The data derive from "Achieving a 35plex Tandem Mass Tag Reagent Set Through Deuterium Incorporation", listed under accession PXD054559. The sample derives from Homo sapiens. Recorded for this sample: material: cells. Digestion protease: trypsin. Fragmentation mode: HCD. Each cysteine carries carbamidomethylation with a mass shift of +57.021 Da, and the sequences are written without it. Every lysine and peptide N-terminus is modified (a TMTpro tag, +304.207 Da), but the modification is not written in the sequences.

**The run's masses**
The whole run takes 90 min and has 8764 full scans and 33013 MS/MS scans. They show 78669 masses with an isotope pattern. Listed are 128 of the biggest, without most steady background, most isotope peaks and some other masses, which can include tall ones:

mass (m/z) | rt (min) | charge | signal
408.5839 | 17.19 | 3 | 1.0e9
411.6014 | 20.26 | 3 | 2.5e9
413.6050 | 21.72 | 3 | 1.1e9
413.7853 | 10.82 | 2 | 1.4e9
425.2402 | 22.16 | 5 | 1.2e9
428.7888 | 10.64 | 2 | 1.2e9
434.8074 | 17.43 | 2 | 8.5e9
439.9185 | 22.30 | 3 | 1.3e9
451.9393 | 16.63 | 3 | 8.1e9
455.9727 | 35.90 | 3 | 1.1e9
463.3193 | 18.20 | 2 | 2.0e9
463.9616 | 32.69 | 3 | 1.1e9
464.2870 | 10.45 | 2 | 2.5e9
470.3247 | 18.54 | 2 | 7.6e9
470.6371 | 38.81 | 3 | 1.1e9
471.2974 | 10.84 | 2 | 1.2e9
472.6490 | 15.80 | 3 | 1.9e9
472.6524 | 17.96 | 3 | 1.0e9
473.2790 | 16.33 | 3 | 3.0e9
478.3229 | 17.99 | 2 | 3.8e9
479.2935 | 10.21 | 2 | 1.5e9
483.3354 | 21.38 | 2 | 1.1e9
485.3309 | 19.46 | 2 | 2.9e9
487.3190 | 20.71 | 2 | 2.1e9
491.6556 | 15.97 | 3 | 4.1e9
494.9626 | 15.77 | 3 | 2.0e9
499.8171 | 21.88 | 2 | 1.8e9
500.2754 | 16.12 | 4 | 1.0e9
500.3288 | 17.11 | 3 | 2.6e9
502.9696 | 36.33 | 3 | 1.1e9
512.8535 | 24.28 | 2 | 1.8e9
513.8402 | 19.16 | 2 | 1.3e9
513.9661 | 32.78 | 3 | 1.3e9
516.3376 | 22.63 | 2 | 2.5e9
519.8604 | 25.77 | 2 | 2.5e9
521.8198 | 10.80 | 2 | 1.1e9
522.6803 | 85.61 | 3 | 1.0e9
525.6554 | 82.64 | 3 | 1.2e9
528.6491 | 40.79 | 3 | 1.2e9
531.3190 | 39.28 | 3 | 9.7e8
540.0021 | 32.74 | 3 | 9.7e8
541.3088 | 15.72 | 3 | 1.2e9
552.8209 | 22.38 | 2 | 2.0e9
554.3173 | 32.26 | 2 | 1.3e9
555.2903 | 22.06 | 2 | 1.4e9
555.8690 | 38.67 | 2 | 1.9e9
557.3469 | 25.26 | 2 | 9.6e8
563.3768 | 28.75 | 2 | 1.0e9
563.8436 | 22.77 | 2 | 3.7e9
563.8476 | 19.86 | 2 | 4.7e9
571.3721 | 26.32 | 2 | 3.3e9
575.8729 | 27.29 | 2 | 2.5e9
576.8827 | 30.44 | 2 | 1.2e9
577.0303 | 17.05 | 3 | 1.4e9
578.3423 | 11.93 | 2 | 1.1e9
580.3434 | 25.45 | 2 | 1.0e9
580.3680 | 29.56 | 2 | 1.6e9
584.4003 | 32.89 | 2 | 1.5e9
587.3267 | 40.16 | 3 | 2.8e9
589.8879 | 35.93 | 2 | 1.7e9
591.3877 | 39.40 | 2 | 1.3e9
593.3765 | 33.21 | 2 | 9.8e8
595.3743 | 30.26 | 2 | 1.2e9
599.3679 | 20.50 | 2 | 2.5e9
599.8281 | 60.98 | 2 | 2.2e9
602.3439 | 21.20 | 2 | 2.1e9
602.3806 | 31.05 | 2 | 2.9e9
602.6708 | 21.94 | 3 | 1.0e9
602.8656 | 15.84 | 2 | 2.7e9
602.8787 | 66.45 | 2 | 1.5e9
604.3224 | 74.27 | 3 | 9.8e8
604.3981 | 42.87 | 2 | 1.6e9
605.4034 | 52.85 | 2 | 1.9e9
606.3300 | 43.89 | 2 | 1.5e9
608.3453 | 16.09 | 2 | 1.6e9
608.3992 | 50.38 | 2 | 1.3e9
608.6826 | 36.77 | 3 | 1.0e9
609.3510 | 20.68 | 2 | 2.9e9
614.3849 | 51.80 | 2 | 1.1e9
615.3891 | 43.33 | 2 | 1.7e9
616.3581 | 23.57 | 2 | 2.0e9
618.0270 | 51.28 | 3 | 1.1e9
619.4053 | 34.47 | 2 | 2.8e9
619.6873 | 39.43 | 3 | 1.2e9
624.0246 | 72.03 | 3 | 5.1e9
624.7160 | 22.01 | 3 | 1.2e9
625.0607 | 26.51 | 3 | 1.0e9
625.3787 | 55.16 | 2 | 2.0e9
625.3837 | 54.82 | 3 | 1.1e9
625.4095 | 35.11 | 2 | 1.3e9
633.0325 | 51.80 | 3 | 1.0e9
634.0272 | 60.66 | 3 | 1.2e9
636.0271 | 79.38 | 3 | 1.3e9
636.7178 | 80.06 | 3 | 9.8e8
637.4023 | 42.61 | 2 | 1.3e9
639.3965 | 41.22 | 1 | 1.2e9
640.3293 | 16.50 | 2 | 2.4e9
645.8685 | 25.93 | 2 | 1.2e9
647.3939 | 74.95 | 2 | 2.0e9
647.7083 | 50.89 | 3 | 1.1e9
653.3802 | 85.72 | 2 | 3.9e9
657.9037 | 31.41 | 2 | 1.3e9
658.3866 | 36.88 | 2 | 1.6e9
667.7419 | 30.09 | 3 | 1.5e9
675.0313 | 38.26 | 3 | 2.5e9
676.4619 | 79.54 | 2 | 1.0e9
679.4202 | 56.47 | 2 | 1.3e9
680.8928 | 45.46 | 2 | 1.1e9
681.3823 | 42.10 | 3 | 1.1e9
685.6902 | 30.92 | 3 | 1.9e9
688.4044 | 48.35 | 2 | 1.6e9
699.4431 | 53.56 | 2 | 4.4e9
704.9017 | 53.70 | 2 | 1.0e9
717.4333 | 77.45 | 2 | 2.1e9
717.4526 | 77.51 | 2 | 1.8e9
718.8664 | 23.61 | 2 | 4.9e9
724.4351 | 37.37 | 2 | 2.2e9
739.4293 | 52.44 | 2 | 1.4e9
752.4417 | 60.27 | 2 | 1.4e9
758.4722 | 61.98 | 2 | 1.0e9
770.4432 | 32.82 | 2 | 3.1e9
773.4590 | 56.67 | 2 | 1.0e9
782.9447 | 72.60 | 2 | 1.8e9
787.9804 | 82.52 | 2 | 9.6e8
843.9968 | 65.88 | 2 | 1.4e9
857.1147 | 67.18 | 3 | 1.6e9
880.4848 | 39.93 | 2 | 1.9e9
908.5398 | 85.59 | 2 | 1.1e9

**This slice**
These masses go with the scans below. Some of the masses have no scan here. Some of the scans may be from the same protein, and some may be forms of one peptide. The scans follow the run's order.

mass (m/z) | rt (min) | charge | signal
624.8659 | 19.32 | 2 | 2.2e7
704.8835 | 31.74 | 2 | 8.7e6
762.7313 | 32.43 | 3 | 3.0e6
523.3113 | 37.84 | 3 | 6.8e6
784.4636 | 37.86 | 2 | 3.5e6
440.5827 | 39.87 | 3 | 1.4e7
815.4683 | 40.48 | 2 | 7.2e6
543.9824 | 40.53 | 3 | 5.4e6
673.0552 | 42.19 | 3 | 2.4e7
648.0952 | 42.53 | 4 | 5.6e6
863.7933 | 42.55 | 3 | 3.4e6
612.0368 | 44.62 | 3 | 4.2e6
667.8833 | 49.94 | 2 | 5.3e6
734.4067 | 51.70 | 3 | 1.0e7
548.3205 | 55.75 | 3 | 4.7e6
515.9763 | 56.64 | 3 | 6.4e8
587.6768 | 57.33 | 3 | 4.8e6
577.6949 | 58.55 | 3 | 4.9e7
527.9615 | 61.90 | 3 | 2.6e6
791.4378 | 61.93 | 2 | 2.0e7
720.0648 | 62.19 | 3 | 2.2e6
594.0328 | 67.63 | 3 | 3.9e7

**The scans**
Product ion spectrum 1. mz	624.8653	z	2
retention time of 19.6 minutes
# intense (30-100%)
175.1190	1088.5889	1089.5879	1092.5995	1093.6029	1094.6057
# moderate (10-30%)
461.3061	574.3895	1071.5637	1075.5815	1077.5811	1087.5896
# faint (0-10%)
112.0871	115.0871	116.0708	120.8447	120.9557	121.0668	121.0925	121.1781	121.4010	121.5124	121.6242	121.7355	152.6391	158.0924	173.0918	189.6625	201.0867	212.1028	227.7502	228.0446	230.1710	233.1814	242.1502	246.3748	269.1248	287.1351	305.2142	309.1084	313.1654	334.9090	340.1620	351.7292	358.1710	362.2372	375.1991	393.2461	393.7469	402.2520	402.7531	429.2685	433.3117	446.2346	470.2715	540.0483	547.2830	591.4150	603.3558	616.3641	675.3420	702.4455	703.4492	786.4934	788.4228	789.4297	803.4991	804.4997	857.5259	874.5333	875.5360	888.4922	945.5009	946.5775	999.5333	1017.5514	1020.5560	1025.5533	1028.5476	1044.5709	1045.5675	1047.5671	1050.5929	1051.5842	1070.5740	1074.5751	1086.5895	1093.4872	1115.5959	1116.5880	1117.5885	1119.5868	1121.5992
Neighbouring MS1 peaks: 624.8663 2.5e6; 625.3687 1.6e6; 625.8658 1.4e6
Ion assignments:
ion	m/z
imm. R-NH3	112.0871
y1-NH3	158.0924
y1	175.1190
y2-NH3	287.1351
tag ion	305.2142
y3-NH3	358.1710
b1	362.2372
y3	375.1991
a2	433.3117
y4	446.2346
b2	461.3061
y5	547.2830
b3	574.3895
y6	675.3420
b4	702.4455
y7	788.4228
b5	803.4991
b6	874.5333
Candidate peptides:
1) GVLQTAAER, very likely, 90%

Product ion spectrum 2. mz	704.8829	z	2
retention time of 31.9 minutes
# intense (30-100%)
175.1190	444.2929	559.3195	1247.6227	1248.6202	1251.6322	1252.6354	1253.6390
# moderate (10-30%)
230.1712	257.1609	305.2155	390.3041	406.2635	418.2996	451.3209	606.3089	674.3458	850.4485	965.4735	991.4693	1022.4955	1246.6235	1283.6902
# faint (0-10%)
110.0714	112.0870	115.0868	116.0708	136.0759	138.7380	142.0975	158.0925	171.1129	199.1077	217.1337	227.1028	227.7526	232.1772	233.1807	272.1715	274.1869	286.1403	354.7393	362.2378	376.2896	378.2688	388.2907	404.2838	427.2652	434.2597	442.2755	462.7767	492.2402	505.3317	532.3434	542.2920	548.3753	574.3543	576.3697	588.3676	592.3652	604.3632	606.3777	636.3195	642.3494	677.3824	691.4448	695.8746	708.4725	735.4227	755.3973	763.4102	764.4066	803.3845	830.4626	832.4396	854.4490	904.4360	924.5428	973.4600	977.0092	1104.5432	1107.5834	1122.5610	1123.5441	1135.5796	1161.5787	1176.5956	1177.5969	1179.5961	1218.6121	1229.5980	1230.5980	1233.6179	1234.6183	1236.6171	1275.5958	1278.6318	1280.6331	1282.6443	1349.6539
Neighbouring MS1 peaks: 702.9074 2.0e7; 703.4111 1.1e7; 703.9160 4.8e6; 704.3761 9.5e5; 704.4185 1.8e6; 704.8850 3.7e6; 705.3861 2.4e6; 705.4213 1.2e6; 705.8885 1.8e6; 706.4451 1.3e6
Ion assignments:
ion	m/z
imm. R-NH3	112.0870
y1-NH3	158.0925
y1	175.1190
y2-NH3	257.1609
y2	274.1869
DGL internal	286.1403
tag ion	305.2155
a1	390.3041
b1	418.2996
y4-NH3	427.2652
y4	444.2929
b2	505.3317
y5-NH3	542.2920
y5	559.3195
b3-H2O	588.3676
b3	606.3777
y6	674.3458
precursor-H2O++	695.8746
b4	735.4227
y7	803.3845
b5-H2O	832.4396
b5	850.4485
y8	904.4360
b6	965.4735
y9-H2O	973.4600
y9	991.4693
b7	1022.4955
a8	1107.5834
b8	1135.5796
Candidate peptides:
1) ISTEDDGLVR, near certain, 99%

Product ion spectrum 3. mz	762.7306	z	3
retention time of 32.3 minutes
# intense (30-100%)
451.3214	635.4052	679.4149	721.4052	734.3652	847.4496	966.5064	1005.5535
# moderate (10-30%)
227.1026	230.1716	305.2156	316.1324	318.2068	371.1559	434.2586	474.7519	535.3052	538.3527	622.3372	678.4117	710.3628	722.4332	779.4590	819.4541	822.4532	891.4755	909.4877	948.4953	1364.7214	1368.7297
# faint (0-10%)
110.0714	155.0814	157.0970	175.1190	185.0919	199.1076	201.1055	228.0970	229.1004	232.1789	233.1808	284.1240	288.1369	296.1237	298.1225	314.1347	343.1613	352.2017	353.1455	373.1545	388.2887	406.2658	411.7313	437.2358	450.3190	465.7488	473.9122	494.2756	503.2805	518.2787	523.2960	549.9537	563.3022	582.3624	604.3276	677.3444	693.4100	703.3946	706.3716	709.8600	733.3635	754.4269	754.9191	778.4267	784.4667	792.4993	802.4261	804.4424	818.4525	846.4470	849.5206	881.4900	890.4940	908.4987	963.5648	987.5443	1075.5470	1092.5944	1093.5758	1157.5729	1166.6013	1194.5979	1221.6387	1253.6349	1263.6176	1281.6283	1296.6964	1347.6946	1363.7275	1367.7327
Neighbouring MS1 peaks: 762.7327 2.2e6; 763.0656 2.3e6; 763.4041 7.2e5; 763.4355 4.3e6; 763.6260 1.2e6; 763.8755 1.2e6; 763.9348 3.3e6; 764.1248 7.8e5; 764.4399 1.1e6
Ion assignments:
ion	m/z
GP internal	155.0814
SP-CO internal	157.0970
SP internal	185.0919
PE-CO internal	199.1076
PM-CO internal	201.1055
PE internal	227.1026
PM internal	229.1004
PEG internal	284.1240
SPE-H2O internal	296.1237
PMS-H2O internal	298.1225
tag ion	305.2156
SPE internal	314.1347
PMS internal	316.1324
y3++	318.2068
TSGP internal	343.1613
SPEG internal	371.1559
SGPM internal	373.1545
b1	406.2658
y1	451.3214
y7-H2O++	494.2756
y7++	503.2805
b2	535.3052
y2	538.3527
b3-H2O	604.3276
b3	622.3372
y3	635.4052
a4	693.4100
b4-H2O	703.3946
b4	721.4052
y4	722.4332
y5	779.4590
b5-H2O	804.4424
b5	822.4532
a6	881.4900
y6-H2O	890.4940
b6-H2O	891.4755
y6	908.4987
b6	909.4877
b7-H2O	948.4953
b7	966.5064
y7-H2O	987.5443
y7	1005.5535
y8	1092.5944
a9	1166.6013
b9	1194.5979
a10	1253.6349
b10-H2O	1263.6176
b10	1281.6283
Candidate peptides:
1) TESVTSGPMSPEGSPSK, near certain, 99%

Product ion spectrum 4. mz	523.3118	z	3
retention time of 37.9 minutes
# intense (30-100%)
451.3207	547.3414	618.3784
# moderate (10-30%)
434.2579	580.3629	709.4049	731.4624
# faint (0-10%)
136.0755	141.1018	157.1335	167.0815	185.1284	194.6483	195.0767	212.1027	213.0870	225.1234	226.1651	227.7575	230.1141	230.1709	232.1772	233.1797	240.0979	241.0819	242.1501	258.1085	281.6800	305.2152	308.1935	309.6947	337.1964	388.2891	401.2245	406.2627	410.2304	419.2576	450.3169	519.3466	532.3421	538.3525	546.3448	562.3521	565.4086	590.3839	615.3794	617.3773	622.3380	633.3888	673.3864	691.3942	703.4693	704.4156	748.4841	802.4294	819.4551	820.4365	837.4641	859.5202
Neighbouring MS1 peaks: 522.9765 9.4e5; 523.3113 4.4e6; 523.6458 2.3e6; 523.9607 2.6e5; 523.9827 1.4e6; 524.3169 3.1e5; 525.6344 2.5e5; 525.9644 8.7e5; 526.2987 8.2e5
Ion assignments:
ion	m/z
LA-CO internal	157.1335
LA internal	185.1284
y1++	226.1651
QE-CO internal	230.1141
QE-H2O internal	240.0979
LQ internal	242.1501
QE internal	258.1085
y2-H2O++	281.6800
tag ion	305.2152
a1	406.2627
y4-H2O++	410.2304
b1	434.2579
y1	451.3207
a2	519.3466
b2	547.3414
y2-H2O	562.3521
y2	580.3629
a3	590.3839
b3	618.3784
y3-H2O	691.3942
a4	703.4693
y3	709.4049
b4	731.4624
y4-H2O	819.4551
y4-NH3	820.4365
y4	837.4641
b5	859.5202
Candidate peptides:
1) ELALQEEK, near certain, 99%

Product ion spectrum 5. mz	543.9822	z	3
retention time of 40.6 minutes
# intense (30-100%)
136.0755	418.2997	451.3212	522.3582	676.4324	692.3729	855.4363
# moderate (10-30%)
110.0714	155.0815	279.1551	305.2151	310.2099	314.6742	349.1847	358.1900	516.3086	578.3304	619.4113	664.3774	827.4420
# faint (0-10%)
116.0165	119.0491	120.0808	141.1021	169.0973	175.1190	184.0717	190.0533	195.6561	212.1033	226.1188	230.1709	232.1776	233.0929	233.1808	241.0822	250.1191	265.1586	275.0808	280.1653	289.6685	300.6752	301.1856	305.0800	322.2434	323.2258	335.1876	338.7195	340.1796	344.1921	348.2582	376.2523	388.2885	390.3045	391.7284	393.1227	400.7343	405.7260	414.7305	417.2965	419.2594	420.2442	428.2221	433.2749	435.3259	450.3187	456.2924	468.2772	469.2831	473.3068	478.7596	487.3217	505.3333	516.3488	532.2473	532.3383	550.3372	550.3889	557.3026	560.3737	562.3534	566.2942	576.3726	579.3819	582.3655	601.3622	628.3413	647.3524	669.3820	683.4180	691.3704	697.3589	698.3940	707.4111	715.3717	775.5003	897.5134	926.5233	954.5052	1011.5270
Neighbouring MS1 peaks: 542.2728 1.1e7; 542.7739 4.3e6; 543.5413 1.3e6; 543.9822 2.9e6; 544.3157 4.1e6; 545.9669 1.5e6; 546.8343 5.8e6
Ion assignments:
ion	m/z
imm. Y	136.0755
PA-CO internal	141.1021
GP internal	155.0815
PA internal	169.0973
GPA internal	226.1188
CN internal	275.0808
tag ion	305.2151
y3++	310.2099
y4++	338.7195
a1	390.3045
b1	418.2997
y1	451.3212
y2-NH3	505.3333
y2	522.3582
a2	550.3372
b2	578.3304
y3	619.4113
a3	664.3774
y4	676.4324
b3	692.3729
y5	775.5003
a4	827.4420
b4	855.4363
b5	954.5052
b6	1011.5270
Candidate peptides:
1) ICNYVGPAK, near certain, 99%

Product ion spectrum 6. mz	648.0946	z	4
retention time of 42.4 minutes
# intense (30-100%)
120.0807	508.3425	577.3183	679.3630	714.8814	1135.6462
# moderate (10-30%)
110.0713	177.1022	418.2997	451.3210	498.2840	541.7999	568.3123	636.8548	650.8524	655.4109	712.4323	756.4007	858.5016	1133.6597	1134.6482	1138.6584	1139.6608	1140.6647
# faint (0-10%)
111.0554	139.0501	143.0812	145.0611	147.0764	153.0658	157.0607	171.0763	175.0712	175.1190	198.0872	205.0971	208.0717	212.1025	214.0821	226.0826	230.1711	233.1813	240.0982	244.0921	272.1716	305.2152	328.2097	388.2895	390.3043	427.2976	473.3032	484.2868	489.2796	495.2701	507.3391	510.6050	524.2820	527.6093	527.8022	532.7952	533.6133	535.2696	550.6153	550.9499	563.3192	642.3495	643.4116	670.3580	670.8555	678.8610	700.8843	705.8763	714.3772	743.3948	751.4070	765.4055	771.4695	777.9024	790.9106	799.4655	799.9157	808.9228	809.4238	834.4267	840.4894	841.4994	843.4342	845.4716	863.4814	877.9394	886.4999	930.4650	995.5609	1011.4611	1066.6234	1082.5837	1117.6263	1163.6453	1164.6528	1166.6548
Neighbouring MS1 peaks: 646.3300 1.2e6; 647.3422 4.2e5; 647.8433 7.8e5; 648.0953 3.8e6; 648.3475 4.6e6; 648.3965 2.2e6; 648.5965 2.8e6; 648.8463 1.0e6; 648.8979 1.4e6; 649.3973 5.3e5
Ion assignments:
ion	m/z
imm. H	110.0713
imm. F	120.0807
SG internal	145.0611
SS-CO internal	147.0764
SS-H2O internal	157.0607
SS internal	175.0712
FG-CO internal	177.1022
FG internal	205.0971
tag ion	305.2152
y3++	328.2097
a1	390.3043
b1	418.2997
y1	451.3210
b6-H2O++	489.2796
b6++	498.2840
y2	508.3425
b7-H2O++	532.7952
b7++	541.7999
b8-H2O++	568.3123
b8++	577.3183
b3	643.4116
b9++	650.8524
y3	655.4109
b10-H2O++	670.3580
b10-NH3++	670.8555
b10++	679.3630
b11-H2O++	705.8763
y4	712.4323
b11++	714.8814
b12-H2O++	756.4007
b12++	765.4055
b4	771.4695
y5	799.4655
b13-H2O++	799.9157
b13++	808.9228
b13++ M+1	809.4238
b5-H2O	840.4894
b5-H2O M+1	841.4994
b14-H2O++	843.4342
b5	858.5016
y6	886.4999
b16-H2O++	930.4650
b6	995.5609
b7	1082.5837
Candidate peptides:
1) LPQQSHSAFGATSSSSGFGK, near certain, 99%

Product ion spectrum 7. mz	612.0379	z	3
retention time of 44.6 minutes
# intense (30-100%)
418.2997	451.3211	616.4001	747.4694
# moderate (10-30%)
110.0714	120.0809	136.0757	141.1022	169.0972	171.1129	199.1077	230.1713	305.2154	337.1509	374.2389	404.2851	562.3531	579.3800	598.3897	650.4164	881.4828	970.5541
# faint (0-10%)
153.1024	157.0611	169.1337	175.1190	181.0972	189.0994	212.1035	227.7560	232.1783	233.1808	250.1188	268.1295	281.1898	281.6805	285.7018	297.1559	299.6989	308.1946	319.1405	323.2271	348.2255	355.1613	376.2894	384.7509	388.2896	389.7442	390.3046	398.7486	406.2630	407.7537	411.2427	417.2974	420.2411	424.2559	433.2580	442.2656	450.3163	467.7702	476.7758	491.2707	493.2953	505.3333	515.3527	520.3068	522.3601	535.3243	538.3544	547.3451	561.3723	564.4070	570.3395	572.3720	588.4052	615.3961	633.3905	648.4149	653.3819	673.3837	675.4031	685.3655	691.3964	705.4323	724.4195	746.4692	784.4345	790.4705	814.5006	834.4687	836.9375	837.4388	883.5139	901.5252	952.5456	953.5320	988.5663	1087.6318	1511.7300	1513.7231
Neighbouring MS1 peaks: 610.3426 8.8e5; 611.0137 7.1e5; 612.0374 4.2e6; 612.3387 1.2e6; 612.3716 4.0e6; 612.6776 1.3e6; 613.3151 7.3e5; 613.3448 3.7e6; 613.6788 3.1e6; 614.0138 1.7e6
Ion assignments:
ion	m/z
PA-CO internal	141.1022
PA internal	169.0972
PT-CO internal	171.1129
PT-H2O internal	181.0972
PT internal	199.1077
y2-NH3++	281.6805
PAQ internal	297.1559
tag ion	305.2154
y4++	374.2389
a1	390.3046
b1	418.2997
y1	451.3211
b2	515.3527
y2-H2O	561.3723
y2-NH3	562.3531
y2	579.3800
a3	588.4052
b3-H2O	598.3897
b3	616.4001
y3-NH3	633.3905
y3	650.4164
y4	747.4694
b5	814.5006
b6	901.5252
b7-H2O	970.5541
b7	988.5663
b8	1087.6318
Candidate peptides:
1) LPTPTSSVPAQK, near certain, 99%

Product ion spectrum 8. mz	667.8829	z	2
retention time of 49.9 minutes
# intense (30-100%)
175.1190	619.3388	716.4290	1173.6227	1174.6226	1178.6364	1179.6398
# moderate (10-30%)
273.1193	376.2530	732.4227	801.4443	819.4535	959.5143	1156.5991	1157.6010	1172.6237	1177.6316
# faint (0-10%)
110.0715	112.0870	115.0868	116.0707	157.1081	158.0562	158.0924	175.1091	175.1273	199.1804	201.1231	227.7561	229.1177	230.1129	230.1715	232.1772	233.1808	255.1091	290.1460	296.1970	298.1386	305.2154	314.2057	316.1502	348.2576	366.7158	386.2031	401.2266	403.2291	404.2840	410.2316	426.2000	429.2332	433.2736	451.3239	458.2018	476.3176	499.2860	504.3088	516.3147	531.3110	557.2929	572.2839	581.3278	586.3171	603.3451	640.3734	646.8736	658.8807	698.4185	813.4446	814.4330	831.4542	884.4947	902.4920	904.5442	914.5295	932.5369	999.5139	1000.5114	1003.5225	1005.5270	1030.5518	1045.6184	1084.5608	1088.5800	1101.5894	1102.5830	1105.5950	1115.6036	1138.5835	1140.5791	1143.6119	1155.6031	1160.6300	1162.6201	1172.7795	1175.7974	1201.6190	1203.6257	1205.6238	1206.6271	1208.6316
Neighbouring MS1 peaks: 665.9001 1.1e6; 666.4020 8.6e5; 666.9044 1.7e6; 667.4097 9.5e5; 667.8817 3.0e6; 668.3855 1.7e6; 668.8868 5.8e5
Ion assignments:
ion	m/z
imm. R-NH3	112.0870
y1-H2O	157.1081
y1-NH3	158.0924
y1	175.1190
LS internal	201.1231
DL internal	229.1177
y2-NH3	273.1193
y2	290.1460
LSL-H2O internal	296.1970
DLS-H2O internal	298.1386
tag ion	305.2154
LSL internal	314.2057
DLS internal	316.1502
a1	348.2576
b1	376.2530
y3-NH3	386.2031
y3	403.2291
DLSL internal	429.2332
b2	433.2736
a3	476.3176
y4-NH3	499.2860
b3	504.3088
y4	516.3147
y5-NH3	586.3171
y5	603.3451
b4	619.3388
precursor-H2O++	658.8807
y6-H2O	698.4185
y6	716.4290
b5	732.4227
b6-H2O	801.4443
y7-H2O	813.4446
y7-NH3	814.4330
b6	819.4535
y7	831.4542
y8	902.4920
a7	904.5442
b7-H2O	914.5295
b7	932.5369
y9	959.5143
b8	1045.6184
Candidate peptides:
1) AGADLSLLDR, near certain, 99%

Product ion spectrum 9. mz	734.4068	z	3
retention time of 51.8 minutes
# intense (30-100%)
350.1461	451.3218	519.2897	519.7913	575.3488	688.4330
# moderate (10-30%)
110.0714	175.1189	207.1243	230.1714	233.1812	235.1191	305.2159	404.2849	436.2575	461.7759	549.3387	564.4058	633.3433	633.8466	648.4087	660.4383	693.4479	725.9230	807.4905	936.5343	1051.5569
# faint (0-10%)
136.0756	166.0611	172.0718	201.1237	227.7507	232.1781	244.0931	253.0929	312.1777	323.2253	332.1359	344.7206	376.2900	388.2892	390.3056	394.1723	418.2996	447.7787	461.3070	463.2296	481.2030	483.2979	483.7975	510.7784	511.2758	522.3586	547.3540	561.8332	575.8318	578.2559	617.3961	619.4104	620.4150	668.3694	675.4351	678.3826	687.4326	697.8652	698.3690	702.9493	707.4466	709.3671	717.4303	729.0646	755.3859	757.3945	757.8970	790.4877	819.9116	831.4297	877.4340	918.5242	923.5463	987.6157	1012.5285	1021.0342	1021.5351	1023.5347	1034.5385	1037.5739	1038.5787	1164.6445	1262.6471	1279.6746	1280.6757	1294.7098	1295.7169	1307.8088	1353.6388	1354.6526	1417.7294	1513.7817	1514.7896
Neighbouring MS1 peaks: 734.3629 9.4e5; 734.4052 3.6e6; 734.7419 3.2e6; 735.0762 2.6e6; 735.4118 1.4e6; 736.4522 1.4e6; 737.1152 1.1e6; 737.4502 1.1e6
Ion assignments:
ion	m/z
imm. H	110.0714
GN internal	172.0718
PH-CO internal	207.1243
PH internal	235.1191
EN internal	244.0931
HD internal	253.0929
tag ion	305.2159
PHD internal	350.1461
a1	376.2900
b1	404.2849
y1	451.3218
b2	461.3070
b6++	461.7759
LPHD internal	463.2296
HDID internal	481.2030
b7-NH3++	510.7784
b7++	519.2897
b7++ M+1	519.7913
a3	547.3540
y2	564.4058
b3	575.3488
b8++	575.8318
PHDID internal	578.2559
b9++	633.3433
a4	660.4383
y3-H2O	675.4351
b4	688.4330
y3	693.4479
b10++	697.8652
y10++	757.3945
y4	807.4905
y5-H2O	918.5242
y5	936.5343
y6-NH3	1034.5385
b7	1037.5739
y6	1051.5569
y7	1164.6445
y8-NH3	1262.6471
y8	1279.6746
y8 M+1	1280.6757
y10	1513.7817
Candidate peptides:
1) VGNLPHDIDENELK, near certain, 99%

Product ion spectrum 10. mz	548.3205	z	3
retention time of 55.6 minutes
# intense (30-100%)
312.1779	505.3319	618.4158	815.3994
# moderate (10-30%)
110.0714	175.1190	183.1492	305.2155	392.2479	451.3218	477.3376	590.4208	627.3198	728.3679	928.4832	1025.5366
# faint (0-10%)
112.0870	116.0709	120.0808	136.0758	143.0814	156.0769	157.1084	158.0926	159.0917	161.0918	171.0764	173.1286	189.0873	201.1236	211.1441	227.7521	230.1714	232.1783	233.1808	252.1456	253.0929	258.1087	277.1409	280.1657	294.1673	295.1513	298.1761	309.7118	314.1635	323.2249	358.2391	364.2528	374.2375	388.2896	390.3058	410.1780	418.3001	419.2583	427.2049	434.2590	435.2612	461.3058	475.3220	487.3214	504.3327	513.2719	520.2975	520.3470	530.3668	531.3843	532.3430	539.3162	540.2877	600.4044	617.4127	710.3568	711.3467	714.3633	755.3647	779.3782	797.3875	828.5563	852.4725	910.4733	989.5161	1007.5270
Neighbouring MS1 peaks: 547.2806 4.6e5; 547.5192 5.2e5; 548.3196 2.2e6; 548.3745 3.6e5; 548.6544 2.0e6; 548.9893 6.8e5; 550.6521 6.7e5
Ion assignments:
ion	m/z
imm. H	110.0714
imm. R-NH3	112.0870
y1-H2O	157.1084
y1-NH3	158.0926
ST-CO internal	161.0918
ST-H2O internal	171.0764
LS-CO internal	173.1286
y1	175.1190
LP-CO internal	183.1492
ST internal	189.0873
LS internal	201.1236
LP internal	211.1441
DH internal	253.0929
PLS-H2O internal	280.1657
y2-H2O	294.1673
y2-NH3	295.1513
PLS internal	298.1761
tag ion	305.2155
y2	312.1779
y5++	314.1635
a1	364.2528
b1	392.2479
y3-NH3	410.1780
y3	427.2049
a2	477.3376
b2-H2O	487.3214
b2	505.3319
y9++	513.2719
y4	540.2877
a3	590.4208
b3-H2O	600.4044
b3	618.4158
y5	627.3198
y6-H2O	710.3568
y6-NH3	711.3467
y6	728.3679
y7-H2O	797.3875
y7	815.3994
b5	828.5563
y8-H2O	910.4733
y8	928.4832
y9-H2O	1007.5270
y9	1025.5366
Candidate peptides:
1) SLLPLSTSLDHR, near certain, 99%

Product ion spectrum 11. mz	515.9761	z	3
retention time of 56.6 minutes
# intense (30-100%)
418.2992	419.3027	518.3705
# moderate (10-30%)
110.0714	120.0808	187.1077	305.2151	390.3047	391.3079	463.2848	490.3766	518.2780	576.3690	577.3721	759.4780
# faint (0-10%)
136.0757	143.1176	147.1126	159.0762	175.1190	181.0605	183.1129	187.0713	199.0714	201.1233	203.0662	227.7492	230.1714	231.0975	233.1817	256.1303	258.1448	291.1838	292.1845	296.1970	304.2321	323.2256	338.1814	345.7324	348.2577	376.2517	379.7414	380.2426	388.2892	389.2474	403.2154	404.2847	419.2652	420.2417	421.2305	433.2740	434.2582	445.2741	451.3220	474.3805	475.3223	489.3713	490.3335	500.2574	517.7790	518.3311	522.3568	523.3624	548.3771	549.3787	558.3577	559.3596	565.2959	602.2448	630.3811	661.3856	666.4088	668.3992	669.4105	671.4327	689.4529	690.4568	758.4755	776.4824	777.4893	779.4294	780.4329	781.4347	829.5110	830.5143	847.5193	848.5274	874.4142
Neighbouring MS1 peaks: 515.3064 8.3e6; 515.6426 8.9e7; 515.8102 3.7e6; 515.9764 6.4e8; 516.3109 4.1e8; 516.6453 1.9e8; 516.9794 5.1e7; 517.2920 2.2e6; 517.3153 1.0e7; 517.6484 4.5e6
Ion assignments: none
Candidate peptides: unknown

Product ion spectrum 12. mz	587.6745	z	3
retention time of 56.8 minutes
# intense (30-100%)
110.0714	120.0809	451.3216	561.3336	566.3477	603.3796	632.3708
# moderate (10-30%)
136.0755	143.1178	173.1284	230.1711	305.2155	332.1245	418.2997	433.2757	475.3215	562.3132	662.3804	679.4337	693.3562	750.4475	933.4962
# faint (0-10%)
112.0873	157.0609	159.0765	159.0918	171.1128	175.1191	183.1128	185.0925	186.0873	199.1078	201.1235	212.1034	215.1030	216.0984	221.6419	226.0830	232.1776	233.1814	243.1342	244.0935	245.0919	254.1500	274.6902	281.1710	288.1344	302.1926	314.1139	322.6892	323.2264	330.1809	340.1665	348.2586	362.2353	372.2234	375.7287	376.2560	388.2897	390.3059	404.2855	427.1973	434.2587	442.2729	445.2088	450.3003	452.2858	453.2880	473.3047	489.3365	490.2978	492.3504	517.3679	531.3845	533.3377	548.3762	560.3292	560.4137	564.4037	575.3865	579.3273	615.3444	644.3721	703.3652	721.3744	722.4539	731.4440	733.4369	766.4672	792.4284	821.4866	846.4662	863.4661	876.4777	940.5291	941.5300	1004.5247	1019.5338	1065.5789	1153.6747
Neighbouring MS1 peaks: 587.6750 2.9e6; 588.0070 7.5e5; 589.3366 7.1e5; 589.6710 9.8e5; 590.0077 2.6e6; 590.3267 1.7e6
Ion assignments:
ion	m/z
imm. F	120.0809
tag ion	305.2155
a1	390.3059
b1	418.2997
y1	451.3216
b2	475.3215
y2	566.3477
a3	575.3865
b3	603.3796
y3	679.4337
a4	722.4539
b4	750.4475
y4	766.4672
b5	821.4866
y6	940.5291
y6 M+1	941.5300
Candidate peptides:
1) LGQFASSSLDK, near certain, 99%

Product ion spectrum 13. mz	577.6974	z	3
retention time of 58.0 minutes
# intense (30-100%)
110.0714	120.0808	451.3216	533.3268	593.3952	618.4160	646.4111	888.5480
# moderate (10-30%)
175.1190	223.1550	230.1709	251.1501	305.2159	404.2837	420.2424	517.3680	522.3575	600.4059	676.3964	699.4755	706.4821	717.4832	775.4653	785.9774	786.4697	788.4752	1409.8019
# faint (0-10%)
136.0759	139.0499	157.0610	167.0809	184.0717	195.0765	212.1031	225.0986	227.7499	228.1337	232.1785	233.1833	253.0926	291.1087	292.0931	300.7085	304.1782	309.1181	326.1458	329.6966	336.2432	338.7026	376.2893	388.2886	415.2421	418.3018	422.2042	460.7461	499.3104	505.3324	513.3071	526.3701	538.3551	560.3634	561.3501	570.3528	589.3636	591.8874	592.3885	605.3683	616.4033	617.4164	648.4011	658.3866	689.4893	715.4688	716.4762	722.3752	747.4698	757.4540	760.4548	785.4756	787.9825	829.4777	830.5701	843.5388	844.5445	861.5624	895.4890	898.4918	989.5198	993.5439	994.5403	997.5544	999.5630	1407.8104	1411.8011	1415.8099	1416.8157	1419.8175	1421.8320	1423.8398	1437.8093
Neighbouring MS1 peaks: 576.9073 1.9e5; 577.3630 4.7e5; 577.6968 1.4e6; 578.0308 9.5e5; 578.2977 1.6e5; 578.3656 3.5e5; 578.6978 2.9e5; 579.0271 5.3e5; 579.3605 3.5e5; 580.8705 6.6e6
Ion assignments:
ion	m/z
imm. H	110.0714
tag ion	305.2159
b1	418.3018
y1	451.3216
y2-NH3	505.3324
b7++	513.3071
y2	522.3575
b3	589.3636
y3	593.3952
b9++	605.3683
a4	648.4011
b4-H2O	658.3866
b4	676.3964
y4	706.4821
a5	747.4698
b5-H2O	757.4540
b5	775.4653
y5	843.5388
y5 M+1	844.5445
b6	888.5480
Candidate peptides:
1) LGNSVLHLAAK, near certain, 99%

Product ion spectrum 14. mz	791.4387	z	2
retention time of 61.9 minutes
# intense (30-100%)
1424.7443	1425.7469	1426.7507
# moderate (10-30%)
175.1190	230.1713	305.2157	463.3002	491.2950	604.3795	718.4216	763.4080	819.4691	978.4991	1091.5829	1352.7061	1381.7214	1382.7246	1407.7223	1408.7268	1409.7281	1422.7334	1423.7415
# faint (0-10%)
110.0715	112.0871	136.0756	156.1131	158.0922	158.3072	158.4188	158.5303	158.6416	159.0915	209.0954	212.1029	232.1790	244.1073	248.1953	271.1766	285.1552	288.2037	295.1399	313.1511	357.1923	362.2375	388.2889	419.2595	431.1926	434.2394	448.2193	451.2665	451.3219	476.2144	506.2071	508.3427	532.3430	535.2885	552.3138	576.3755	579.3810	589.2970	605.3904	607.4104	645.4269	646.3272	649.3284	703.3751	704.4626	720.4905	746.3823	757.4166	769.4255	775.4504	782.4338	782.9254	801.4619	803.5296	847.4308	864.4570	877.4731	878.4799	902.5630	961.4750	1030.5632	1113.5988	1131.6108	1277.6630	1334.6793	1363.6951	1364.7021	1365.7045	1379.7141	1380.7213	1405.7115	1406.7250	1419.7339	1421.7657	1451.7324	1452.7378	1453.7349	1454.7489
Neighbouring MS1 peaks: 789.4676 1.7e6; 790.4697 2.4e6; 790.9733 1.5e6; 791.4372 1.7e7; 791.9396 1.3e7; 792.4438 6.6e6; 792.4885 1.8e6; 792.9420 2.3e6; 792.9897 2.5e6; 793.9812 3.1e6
Ion assignments:
ion	m/z
imm. R-NH3	112.0871
imm. Y	136.0756
y1-NH3	158.0922
imm. W	159.0915
y1	175.1190
y2-NH3	271.1766
y2	288.2037
NTP-H2O internal	295.1399
tag ion	305.2157
NTP internal	313.1511
y3-NH3	434.2394
y3	451.2665
a1	463.3002
PNTY internal	476.2144
b1	491.2950
y4-NH3	535.2885
y4	552.3138
PNTYL internal	589.2970
b2	604.3795
y5-NH3	649.3284
b3	718.4216
y6-NH3	746.3823
y6	763.4080
precursor-H2O++	782.4338
precursor-NH3++	782.9254
b4-H2O	801.4619
b4	819.4691
y7-NH3	847.4308
y7	864.4570
y8-NH3	961.4750
y8	978.4991
b6	1030.5632
y9	1091.5829
b7-H2O	1113.5988
b7	1131.6108
Candidate peptides:
1) WLNTPNTYLR, near certain, 99%

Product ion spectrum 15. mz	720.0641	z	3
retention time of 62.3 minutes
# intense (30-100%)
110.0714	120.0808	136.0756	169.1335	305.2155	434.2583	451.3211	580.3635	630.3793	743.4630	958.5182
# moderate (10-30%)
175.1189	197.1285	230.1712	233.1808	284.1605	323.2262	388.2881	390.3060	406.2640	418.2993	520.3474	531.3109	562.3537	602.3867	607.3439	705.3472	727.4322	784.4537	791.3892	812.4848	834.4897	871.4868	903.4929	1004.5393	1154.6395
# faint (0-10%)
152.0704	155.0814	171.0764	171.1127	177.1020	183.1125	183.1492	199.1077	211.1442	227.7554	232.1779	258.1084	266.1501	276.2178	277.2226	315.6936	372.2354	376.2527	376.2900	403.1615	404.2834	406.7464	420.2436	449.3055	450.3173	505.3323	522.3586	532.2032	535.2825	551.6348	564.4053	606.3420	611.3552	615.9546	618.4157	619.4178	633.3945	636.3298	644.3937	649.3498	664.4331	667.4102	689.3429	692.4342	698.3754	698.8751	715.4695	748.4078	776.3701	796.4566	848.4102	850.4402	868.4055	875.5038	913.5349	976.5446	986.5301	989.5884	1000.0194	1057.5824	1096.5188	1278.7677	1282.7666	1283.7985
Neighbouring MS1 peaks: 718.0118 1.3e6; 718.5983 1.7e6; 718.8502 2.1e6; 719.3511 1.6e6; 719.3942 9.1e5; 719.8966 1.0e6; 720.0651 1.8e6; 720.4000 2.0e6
Ion assignments:
ion	m/z
imm. F	120.0808
PV-CO internal	169.1335
TP-CO internal	171.1127
PV internal	197.1285
TP internal	199.1077
PVS-H2O internal	266.1501
PVS internal	284.1605
tag ion	305.2155
a1	406.2640
b1	434.2583
y1	451.3211
b2	531.3109
y2-H2O	562.3537
y2	580.3635
a3	602.3867
b3	630.3793
a4	715.4695
y3	727.4322
b4	743.4630
y4	784.4537
y5	871.4868
a5	875.5038
b5	903.4929
y6	958.5182
a6	976.5446
b6-H2O	986.5301
b6	1004.5393
y7	1057.5824
y8	1154.6395
Candidate peptides:
1) EPVICTPVSSGFEK, near certain, 99%

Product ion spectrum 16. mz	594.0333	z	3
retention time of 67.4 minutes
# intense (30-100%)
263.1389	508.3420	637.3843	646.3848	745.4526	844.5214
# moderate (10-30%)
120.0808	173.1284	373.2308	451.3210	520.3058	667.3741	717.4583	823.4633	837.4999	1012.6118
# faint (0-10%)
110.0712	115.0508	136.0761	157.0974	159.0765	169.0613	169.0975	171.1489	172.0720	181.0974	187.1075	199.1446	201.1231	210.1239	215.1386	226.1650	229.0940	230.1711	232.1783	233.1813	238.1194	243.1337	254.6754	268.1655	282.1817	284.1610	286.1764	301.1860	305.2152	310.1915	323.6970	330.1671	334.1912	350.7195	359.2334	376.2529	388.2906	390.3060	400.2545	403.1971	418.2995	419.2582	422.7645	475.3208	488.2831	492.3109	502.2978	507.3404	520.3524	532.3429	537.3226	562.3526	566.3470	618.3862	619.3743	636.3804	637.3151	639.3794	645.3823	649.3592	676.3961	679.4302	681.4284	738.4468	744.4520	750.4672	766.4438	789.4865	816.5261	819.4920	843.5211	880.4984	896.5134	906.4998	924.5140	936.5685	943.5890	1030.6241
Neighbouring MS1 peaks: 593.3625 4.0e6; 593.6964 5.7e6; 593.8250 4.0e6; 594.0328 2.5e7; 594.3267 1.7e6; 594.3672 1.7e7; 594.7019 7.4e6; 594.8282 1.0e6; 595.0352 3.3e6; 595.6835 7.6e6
Ion assignments:
ion	m/z
GG internal	115.0508
VS-H2O internal	169.0975
VV-CO internal	171.1489
GN internal	172.0720
SL-CO internal	173.1284
VS internal	187.1075
VV internal	199.1446
SL internal	201.1231
LE-CO internal	215.1386
y1++	226.1650
GGN internal	229.0940
LE internal	243.1337
y2++	254.6754
VVS-H2O internal	268.1655
VVS internal	286.1764
tag ion	305.2152
y3-H2O++	310.1915
SLE internal	330.1671
a1	390.3060
b1	418.2995
y5++	419.2582
y1	451.3210
b2	475.3208
y2	508.3420
b3	532.3429
a4	618.3862
y3-H2O	619.3743
y3	637.3843
b4	646.3848
a5	717.4583
b5	745.4526
y4	750.4672
a6	816.5261
y5-H2O	819.4920
y5	837.4999
b6	844.5214
y6	936.5685
b7	943.5890
b8-H2O	1012.6118
b8	1030.6241
Candidate peptides:
1) LGGNVVVSLEGK, near certain, 99%

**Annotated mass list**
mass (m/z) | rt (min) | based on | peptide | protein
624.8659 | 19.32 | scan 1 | GVLQTAAER | GEMIN5
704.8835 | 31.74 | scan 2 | ISTEDDGLVR | UBR7
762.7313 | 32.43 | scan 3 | TESVTSGPMSPEGSPSK | ADD2
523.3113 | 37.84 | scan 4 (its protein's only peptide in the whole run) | ELALQEEK | AP1AR (rests on one peptide)
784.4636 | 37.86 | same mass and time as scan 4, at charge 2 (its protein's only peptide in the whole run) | ELALQEEK | AP1AR (rests on one peptide)
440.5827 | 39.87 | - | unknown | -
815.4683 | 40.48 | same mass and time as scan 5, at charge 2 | ICNYVGPAK | NFKB1
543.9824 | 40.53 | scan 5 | ICNYVGPAK | NFKB1
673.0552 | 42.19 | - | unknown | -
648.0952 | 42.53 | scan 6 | LPQQSHSAFGATSSSSGFGK | DDX42
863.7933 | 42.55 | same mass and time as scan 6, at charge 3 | LPQQSHSAFGATSSSSGFGK | DDX42
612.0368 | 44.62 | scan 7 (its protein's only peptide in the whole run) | LPTPTSSVPAQK | WAC (rests on one peptide)
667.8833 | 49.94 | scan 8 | AGADLSLLDR | NFKB1
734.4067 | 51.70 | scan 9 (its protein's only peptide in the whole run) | VGNLPHDIDENELK | G3BP2 (rests on one peptide)
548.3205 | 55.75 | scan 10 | SLLPLSTSLDHR | GEMIN5
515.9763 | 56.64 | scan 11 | unknown | -
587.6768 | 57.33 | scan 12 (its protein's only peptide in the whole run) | LGQFASSSLDK | ART5 (rests on one peptide)
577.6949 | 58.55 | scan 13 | LGNSVLHLAAK | NFKB1
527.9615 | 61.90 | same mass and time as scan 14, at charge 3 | WLNTPNTYLR | ADD2
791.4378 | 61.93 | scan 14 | WLNTPNTYLR | ADD2
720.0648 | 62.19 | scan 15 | EPVICTPVSSGFEK | GEMIN5
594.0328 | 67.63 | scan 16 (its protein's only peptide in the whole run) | LGGNVVVSLEGK | CFL2 (rests on one peptide)

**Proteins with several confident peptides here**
- Scans 1, 10 and 15: 3 peptides of Gem-associated protein 5 (GEMIN5, Q8TEQ6). These scans cover residues 802-815, 847-858 and 934-942 of its 1508 residues.
- Scans 3 and 14: 2 peptides of Beta-adducin (ADD2, P35612). These scans cover residues 433-442 and 684-700 of its 726 residues.
- Scans 5, 8 and 13: 3 peptides of Nuclear factor NF-kappa-B p105 subunit (NFKB1, P19838). These scans cover residues 86-94 and 604-624 of its 968 residues.